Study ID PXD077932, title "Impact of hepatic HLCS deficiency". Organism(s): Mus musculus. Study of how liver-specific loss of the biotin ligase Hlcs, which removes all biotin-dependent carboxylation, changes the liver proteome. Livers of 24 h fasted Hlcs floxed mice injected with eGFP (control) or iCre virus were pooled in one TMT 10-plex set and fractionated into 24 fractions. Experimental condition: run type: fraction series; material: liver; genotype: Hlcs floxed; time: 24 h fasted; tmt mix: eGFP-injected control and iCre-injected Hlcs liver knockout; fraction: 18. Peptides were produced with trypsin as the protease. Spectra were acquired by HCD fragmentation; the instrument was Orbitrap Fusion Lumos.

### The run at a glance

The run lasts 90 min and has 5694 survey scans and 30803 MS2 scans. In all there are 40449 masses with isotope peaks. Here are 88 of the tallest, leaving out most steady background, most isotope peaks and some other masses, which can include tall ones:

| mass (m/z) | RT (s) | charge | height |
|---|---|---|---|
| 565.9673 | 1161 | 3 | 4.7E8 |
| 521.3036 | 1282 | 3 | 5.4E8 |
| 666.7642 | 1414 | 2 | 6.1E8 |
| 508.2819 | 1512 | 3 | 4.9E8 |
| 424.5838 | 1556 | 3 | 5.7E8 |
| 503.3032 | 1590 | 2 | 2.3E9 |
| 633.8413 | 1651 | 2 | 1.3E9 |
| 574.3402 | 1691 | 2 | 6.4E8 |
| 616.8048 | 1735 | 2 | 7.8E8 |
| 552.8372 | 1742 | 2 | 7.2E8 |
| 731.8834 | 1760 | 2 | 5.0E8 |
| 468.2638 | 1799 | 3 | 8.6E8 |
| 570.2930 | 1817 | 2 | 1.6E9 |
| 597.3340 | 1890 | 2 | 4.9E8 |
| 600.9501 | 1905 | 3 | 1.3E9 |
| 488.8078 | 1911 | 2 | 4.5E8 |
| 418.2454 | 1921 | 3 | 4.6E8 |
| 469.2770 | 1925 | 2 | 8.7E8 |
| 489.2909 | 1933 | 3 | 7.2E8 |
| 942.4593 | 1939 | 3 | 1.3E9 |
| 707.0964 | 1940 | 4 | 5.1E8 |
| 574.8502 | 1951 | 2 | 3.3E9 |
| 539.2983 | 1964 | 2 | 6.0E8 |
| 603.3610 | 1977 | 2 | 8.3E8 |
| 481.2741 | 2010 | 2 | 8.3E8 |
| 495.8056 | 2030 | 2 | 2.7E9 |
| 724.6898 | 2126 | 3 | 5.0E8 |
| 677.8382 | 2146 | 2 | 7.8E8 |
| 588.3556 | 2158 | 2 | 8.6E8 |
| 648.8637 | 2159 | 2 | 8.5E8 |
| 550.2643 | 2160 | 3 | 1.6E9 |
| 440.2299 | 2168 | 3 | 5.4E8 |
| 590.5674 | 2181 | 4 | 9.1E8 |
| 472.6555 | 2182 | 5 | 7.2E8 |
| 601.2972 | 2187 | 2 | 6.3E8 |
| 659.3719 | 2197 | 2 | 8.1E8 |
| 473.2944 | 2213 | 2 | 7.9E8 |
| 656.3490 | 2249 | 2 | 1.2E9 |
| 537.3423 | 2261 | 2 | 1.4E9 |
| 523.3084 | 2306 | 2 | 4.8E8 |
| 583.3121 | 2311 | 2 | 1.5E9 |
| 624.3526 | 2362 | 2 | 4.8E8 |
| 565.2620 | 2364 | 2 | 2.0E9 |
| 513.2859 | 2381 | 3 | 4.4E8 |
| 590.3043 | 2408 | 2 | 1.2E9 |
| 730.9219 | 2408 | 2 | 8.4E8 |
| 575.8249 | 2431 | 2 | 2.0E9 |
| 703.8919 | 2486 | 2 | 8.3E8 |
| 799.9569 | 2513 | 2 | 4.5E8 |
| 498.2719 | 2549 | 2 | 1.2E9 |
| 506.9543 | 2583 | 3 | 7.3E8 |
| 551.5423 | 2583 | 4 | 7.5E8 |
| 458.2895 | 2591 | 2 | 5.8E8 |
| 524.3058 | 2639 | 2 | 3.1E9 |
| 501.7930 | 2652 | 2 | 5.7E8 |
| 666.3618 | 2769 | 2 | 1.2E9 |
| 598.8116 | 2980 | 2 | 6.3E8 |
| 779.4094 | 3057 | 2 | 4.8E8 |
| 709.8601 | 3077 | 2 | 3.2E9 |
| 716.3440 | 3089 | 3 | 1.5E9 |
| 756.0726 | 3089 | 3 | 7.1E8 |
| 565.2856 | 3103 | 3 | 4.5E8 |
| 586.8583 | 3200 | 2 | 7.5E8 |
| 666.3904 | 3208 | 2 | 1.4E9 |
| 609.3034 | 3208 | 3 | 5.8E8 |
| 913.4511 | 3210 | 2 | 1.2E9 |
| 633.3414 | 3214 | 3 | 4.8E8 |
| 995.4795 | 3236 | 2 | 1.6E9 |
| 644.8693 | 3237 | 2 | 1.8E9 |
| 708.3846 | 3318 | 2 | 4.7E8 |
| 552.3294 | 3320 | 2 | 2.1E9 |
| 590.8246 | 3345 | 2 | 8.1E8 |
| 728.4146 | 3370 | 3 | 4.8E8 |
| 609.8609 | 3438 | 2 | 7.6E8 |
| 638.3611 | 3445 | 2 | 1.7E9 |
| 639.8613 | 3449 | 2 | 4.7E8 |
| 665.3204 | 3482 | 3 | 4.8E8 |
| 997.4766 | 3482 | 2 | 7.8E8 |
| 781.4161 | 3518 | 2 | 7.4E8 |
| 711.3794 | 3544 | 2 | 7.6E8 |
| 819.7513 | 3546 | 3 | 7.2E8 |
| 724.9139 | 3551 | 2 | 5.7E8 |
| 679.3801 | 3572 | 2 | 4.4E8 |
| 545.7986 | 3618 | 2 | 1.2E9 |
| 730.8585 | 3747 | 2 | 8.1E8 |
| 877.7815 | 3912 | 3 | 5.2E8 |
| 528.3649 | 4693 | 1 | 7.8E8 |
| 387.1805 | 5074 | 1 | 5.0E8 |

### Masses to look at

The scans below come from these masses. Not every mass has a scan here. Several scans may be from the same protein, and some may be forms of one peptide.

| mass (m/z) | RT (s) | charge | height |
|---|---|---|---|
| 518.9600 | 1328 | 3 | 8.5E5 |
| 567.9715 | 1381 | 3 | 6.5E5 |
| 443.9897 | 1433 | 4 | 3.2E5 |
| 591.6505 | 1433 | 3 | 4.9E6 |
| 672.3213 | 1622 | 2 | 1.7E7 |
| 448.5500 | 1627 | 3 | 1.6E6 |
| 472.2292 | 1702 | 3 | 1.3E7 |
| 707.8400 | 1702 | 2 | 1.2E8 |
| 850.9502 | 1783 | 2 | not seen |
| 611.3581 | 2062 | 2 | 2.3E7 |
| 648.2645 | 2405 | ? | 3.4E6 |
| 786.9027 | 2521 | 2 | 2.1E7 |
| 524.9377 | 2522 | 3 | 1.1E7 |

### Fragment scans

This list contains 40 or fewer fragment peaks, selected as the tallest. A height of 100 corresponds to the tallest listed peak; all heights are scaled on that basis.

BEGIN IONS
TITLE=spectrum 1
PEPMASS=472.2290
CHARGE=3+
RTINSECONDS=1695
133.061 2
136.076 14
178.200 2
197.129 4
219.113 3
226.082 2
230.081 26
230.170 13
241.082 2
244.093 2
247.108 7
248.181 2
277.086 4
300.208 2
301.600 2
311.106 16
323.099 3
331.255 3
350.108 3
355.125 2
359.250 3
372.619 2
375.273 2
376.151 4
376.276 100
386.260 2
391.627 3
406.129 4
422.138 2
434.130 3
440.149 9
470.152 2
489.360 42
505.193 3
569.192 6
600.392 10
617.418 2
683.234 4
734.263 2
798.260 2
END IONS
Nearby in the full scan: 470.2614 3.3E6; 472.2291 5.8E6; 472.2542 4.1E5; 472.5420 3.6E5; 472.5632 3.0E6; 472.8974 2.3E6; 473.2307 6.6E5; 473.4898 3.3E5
Peak identities: 376.28 -> y1, 489.36 -> y2, 311.11 -> b2, 136.08 -> immonium Y, 230.17 -> tag ion, 600.39 -> y3-NH3, 440.15 -> b3, 247.11 -> b2-CH4SO, 569.19 -> b4, 277.09 -> int M[+15.9949]E, 376.15 -> b3-CH4SO, 683.23 -> b5, 406.13 -> int M[+15.9949]EE, 505.19 -> b4-CH4SO, 359.25 -> y1-NH3, 422.14 -> b3-H2O, 617.42 -> y3, 244.09 -> int EN, 226.08 -> int EN-H2O, 734.26 -> b6-CH4SO, 798.26 -> b6
Putative peptide: YM[+15.9949]EENDQLK[+229.1629]
Match probability: 99%

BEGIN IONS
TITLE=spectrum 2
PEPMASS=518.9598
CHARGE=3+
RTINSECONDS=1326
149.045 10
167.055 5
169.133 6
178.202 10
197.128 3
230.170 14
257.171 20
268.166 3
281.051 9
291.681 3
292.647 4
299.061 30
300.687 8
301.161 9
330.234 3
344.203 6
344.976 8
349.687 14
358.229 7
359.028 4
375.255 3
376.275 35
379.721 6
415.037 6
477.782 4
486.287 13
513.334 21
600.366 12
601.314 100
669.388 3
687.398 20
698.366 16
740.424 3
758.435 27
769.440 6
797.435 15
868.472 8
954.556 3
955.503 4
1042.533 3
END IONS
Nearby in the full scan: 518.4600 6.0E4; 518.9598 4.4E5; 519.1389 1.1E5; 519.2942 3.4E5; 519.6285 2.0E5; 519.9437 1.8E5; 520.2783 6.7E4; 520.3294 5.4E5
Peak identities: 601.31 -> b3, 376.28 -> y1, 758.44 -> y5, 513.33 -> y2, 687.40 -> y4, 257.17 -> y2(2+), 698.37 -> b4, 797.44 -> b5, 230.17 -> tag ion, 486.29 -> b2, 600.37 -> y3, 300.69 -> y3(2+), 868.47 -> b6, 358.23 -> b1, 169.13 -> int PV-CO, 769.44 -> a5, 344.20 -> y4(2+), 379.72 -> y5(2+), 477.78 -> y7(2+), 955.50 -> b7, 740.42 -> y5-H2O, 669.39 -> y4-H2O, 954.56 -> y7, 291.68 -> y3-H2O(2+), 268.17 -> int PVA, 197.13 -> int PV, 330.23 -> a1, 1042.53 -> b8
Putative peptide: [+229.1629]-QQDPVASSHK[+229.1629]
Match probability: 99%

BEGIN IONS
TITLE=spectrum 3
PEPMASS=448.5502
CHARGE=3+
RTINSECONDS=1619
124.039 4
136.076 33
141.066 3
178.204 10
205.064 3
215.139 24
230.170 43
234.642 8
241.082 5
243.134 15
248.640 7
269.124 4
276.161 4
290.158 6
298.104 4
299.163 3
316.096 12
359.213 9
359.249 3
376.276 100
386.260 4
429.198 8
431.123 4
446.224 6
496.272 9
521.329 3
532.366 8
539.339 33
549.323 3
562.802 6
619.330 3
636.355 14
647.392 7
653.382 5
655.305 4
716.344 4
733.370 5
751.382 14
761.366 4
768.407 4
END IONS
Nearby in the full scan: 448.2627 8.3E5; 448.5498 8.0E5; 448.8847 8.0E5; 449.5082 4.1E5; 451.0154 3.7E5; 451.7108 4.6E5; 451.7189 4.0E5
Peak identities: 376.28 -> y1, 230.17 -> tag ion, 136.08 -> immonium Y, 539.34 -> y2, 215.14 -> a2, 243.13 -> b2, 751.38 -> y4-NH3, 636.36 -> y3-NH3, 429.20 -> b4, 653.38 -> y3, 768.41 -> y4, 359.25 -> y1-NH3, 205.06 -> int GM[+15.9949], 521.33 -> y2-H2O
Putative peptide: LEEGM[+15.9949]DNYK[+229.1629]
Match probability: 99%

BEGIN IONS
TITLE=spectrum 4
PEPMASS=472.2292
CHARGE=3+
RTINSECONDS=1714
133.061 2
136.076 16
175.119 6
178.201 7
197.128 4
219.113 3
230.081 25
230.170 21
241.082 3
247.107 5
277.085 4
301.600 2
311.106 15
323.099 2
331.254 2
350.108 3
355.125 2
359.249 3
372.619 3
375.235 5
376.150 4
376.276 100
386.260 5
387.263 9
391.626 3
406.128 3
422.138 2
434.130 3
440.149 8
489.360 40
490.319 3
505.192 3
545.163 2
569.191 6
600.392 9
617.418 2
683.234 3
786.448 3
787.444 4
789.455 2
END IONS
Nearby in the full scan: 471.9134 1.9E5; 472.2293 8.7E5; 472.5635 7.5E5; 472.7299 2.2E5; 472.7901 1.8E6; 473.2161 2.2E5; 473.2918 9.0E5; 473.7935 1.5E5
The same precursor as scan 1 and at about the same time. The peaks in common include scan 1's b2, b3, b4, b5, y1, y2 and y3.
Peak identities: 376.28 -> y1, 489.36 -> y2, 230.17 -> tag ion, 136.08 -> immonium Y, 311.11 -> b2, 600.39 -> y3-NH3, 440.15 -> b3, 569.19 -> b4, 247.11 -> b2-CH4SO, 376.15 -> b3-CH4SO, 277.09 -> int M[+15.9949]E, 683.23 -> b5, 359.25 -> y1-NH3, 406.13 -> int M[+15.9949]EE, 505.19 -> b4-CH4SO, 422.14 -> b3-H2O, 617.42 -> y3
Putative peptide: YM[+15.9949]EENDQLK[+229.1629]
Match probability: 99%

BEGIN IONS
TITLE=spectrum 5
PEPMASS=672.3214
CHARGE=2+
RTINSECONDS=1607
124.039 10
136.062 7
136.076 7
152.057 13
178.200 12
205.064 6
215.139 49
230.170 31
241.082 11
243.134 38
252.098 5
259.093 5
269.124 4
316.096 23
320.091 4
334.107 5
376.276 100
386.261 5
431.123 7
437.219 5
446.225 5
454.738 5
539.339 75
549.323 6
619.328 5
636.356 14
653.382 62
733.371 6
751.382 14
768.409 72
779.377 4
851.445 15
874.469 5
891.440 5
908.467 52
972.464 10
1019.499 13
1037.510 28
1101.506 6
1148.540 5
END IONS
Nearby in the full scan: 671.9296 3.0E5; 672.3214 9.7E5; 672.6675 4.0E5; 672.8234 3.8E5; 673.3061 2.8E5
Same neutral mass as scan 3, in a different charge state and at about the same time. Shared peaks include scan 3's b2, y1, y2, y3 and y4.
Peak identities: 376.28 -> y1, 539.34 -> y2, 768.41 -> y4, 653.38 -> y3, 908.47 -> y6-CH4SO, 215.14 -> a2, 243.13 -> b2, 230.17 -> tag ion, 1037.51 -> y7-CH4SO, 316.10 -> int EGM[+15.9949]-H2O, 851.45 -> y5-CH4SO, 636.36 -> y3-NH3, 751.38 -> y4-NH3, 241.08 -> int EE-H2O, 972.46 -> y6, 136.08 -> immonium Y, 205.06 -> int GM[+15.9949], 1101.51 -> y7, 259.09 -> int EE, 334.11 -> int EGM[+15.9949], 320.09 -> int GM[+15.9949]D
Putative peptide: LEEGM[+15.9949]DNYK[+229.1629]
Match probability: 99%

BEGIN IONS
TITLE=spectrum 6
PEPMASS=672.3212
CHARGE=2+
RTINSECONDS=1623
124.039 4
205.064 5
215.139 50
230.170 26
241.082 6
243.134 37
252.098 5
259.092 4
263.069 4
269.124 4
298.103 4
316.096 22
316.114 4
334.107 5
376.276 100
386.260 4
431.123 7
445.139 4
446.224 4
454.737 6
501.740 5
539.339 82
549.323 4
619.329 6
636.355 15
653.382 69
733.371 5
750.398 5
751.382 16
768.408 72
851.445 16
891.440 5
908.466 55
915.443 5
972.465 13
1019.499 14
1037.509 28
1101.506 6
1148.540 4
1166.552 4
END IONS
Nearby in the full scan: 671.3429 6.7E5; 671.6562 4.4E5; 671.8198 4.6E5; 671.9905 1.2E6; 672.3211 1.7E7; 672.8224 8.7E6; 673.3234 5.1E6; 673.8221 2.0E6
The same precursor as scan 5 and at about the same time. Recurring here: scan 5's b2, y1, y2, y3, y4, y6 and y7.
Peak identities: 376.28 -> y1, 539.34 -> y2, 768.41 -> y4, 653.38 -> y3, 908.47 -> y6-CH4SO, 215.14 -> a2, 243.13 -> b2, 1037.51 -> y7-CH4SO, 230.17 -> tag ion, 316.10 -> int EGM[+15.9949]-H2O, 851.45 -> y5-CH4SO, 751.38 -> y4-NH3, 636.36 -> y3-NH3, 972.47 -> y6, 1101.51 -> y7, 241.08 -> int EE-H2O, 915.44 -> y5, 334.11 -> int EGM[+15.9949], 750.40 -> y4-H2O, 205.06 -> int GM[+15.9949], 298.10 -> int EEG-H2O, 1166.55 -> y8-CH4SO, 259.09 -> int EE, 316.11 -> int EEG, 263.07 -> int M[+15.9949]D
Putative peptide: LEEGM[+15.9949]DNYK[+229.1629]
Match probability: 99%

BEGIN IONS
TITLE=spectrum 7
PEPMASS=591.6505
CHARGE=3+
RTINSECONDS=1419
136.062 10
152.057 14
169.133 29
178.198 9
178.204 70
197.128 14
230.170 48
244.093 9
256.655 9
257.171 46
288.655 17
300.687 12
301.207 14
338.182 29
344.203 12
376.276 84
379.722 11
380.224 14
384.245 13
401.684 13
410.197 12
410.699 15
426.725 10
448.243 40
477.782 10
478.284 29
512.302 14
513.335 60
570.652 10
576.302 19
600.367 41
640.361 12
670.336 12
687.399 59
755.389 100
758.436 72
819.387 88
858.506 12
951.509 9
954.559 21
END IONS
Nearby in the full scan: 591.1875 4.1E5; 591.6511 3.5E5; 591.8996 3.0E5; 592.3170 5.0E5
Compared with scan 2, this peptide measures about 218.07 Da heavier. Shared peaks include that scan's y3, y3(2+), y4, y4(2+), y5, y5(2+), y7 and y7(2+). Shifted by that mass: that scan's b1 to 576.30 (b3 here), b3 to 819.39 (b5 here).
Peak identities: 755.39 -> b5-CH4SO, 819.39 -> b5, 376.28 -> y1, 758.44 -> y5, 513.34 -> y2, 687.40 -> y4, 230.17 -> tag ion, 257.17 -> y2(2+), 600.37 -> y3, 448.24 -> b2, 169.13 -> int PV-CO, 954.56 -> y7, 576.30 -> b3, 301.21 -> b1, 512.30 -> b3-CH4SO, 197.13 -> int PV, 384.25 -> b2-CH4SO, 300.69 -> y3(2+), 344.20 -> y4(2+), 640.36 -> b4-CH4SO, 379.72 -> y5(2+), 477.78 -> y7(2+), 244.09 -> int QD, 951.51 -> b7-CH4SO
Putative peptide: [+229.1629]-AM[+15.9949]QQDPVASSHK[+229.1629]
Match probability: 99%

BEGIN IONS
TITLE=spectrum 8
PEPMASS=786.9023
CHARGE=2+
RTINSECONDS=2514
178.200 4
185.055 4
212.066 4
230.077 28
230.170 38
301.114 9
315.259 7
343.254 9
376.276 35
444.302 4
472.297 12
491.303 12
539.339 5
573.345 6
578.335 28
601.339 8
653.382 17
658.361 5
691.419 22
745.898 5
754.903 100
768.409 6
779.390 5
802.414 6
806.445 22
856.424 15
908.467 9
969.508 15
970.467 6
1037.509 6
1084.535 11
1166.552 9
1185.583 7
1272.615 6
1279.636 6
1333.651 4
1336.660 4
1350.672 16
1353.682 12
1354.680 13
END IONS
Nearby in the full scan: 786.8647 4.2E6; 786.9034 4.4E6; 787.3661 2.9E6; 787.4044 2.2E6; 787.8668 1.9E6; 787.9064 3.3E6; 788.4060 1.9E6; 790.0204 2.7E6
Against scan 3, the neutral mass is about 229.16 Da heavier. The peaks in common include scan 3's y1, y2, y3 and y4. Moved by the same mass: scan 3's b2 to 472.30, b4 to 658.36.
Peak identities: 754.90 -> prec-CH4SO(2+), 230.17 -> tag ion, 376.28 -> y1, 653.38 -> y3, 856.42 -> b6-CH4SO, 472.30 -> b2, 1166.55 -> y8-CH4SO, 908.47 -> y6-CH4SO, 343.25 -> b1, 601.34 -> b3, 315.26 -> a1, 1037.51 -> y7-CH4SO, 768.41 -> y4, 970.47 -> b7-CH4SO, 573.35 -> a3, 658.36 -> b4, 539.34 -> y2, 444.30 -> a2
Putative peptide: [+229.1629]-LEEGM[+15.9949]DNYK[+229.1629]
Match probability: 99%

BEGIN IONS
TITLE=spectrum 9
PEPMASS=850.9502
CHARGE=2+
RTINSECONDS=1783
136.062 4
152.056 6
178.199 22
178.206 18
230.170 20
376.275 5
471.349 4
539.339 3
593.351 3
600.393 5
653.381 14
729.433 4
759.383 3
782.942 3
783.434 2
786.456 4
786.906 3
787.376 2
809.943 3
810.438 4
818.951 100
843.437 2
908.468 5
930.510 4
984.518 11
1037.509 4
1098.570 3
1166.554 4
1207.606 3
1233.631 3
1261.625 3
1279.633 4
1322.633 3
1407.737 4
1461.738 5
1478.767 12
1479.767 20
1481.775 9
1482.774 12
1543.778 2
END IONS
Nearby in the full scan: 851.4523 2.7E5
Relative to scan 8, this peptide measures about 128.10 Da heavier. Shared peaks include scan 8's y1, y2 and y3. Shifted by that mass: scan 8's b1 to 471.35 (b2 here), b2 to 600.39 (b3 here), b3 to 729.43 (b4 here), b4 to 786.46 (b5 here).
Peak identities: 818.95 -> prec-CH4SO(2+), 230.17 -> tag ion, 653.38 -> y3, 984.52 -> b7-CH4SO, 600.39 -> b3, 908.47 -> y6-CH4SO, 376.28 -> y1, 1037.51 -> y7-CH4SO, 729.43 -> b4, 1166.55 -> y8-CH4SO, 1279.63 -> y9-CH4SO, 471.35 -> b2, 786.46 -> b5, 1261.63 -> b9-CH4SO, 539.34 -> y2
Putative peptide: K[+229.1629]LEEGM[+15.9949]DNYK[+229.1629]
Match probability: 75%
Close rivals: [+229.1629]-KLEEGM[+15.9949]DNYK[+229.1629] - 15%

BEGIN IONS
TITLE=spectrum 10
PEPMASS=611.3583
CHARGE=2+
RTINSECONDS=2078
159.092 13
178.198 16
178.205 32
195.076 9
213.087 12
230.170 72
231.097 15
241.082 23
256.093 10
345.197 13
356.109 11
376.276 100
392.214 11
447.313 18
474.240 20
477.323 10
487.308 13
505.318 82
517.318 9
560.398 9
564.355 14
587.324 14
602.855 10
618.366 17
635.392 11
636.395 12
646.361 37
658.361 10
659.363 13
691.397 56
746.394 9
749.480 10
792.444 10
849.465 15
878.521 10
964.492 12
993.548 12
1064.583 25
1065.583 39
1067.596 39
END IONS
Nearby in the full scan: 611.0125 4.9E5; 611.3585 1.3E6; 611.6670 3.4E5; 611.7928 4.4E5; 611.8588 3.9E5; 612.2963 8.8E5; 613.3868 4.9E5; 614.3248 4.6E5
Peak identities: 376.28 -> y1, 230.17 -> tag ion, 474.24 -> b2, 618.37 -> y4-NH3, 564.36 -> y3, 587.32 -> b3, 345.20 -> b1, 635.39 -> y4, 477.32 -> y2, 658.36 -> b4
Putative peptide: [+229.1629]-DELASTK[+229.1629]
Match probability: 99%

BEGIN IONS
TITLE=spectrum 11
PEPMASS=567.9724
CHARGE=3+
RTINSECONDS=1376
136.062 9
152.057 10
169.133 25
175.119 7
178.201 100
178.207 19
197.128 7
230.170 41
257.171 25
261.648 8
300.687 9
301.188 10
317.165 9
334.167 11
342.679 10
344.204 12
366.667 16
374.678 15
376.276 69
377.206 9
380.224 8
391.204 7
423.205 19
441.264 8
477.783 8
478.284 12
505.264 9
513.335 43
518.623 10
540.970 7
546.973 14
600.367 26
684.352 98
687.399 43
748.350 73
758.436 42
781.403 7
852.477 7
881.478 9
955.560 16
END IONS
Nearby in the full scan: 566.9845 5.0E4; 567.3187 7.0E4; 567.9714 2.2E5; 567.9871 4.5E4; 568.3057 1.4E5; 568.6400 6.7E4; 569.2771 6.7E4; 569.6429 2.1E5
Against scan 7, this peptide measures about 71.03 Da lighter. The peaks in common include scan 7's y2, y2(2+), y3, y3(2+), y4, y4(2+), y5 and y7(2+). Moved by the same mass: scan 7's b2 to 377.21 (b1 here), b3 to 505.26 (b2 here), b5 to 748.35 (b4 here).
Peak identities: 684.35 -> b4-CH4SO, 748.35 -> b4, 376.28 -> y1, 687.40 -> y4, 513.34 -> y2, 758.44 -> y5, 230.17 -> tag ion, 600.37 -> y3, 257.17 -> y2(2+), 169.13 -> int PV-CO, 344.20 -> y4(2+), 505.26 -> b2, 300.69 -> y3(2+), 377.21 -> b1, 441.26 -> b2-CH4SO, 477.78 -> y7(2+), 781.40 -> b5-CH4SO, 197.13 -> int PV
Putative peptide: [+229.1629]-M[+15.9949]QQDPVASSHK[+229.1629]
Match probability: 99%

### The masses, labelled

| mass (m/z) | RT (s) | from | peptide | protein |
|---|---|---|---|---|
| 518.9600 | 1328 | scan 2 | [+229.1629]-QQDPVASSHK[+229.1629] | Gsto1 |
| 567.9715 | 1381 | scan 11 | [+229.1629]-M[+15.9949]QQDPVASSHK[+229.1629] | Gsto1 |
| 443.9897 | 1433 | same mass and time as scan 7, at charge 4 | [+229.1629]-AM[+15.9949]QQDPVASSHK[+229.1629] | Gsto1 |
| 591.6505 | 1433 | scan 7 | [+229.1629]-AM[+15.9949]QQDPVASSHK[+229.1629] | Gsto1 |
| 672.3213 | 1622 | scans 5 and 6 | LEEGM[+15.9949]DNYK[+229.1629] | Gsto1 |
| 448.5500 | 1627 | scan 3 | LEEGM[+15.9949]DNYK[+229.1629] | Gsto1 |
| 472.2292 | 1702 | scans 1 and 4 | YM[+15.9949]EENDQLK[+229.1629] | Bcap31 |
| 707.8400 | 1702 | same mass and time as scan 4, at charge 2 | YM[+15.9949]EENDQLK[+229.1629] | Bcap31 |
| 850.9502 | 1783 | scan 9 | K[+229.1629]LEEGM[+15.9949]DNYK[+229.1629] (site uncertain) | Gsto1 |
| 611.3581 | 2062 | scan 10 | [+229.1629]-DELASTK[+229.1629] | Bcap31 |
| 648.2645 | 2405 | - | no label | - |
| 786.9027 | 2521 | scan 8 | [+229.1629]-LEEGM[+15.9949]DNYK[+229.1629] | Gsto1 |
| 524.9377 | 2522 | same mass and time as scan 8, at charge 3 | [+229.1629]-LEEGM[+15.9949]DNYK[+229.1629] | Gsto1 |

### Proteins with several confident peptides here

- Scans 1, 4 and 10: 2 peptides of B-cell receptor-associated protein 31 (Bcap31, Q61335). These scans cover residues 150-158 and 192-198 of its 245 residues.
- Scans 2, 3, 5, 6, 7, 8, 9 and 11: 5 peptides of Glutathione S-transferase omega-1 (Gsto1, O09131). These scans cover residues 152-161 and 204-215 of its 240 residues.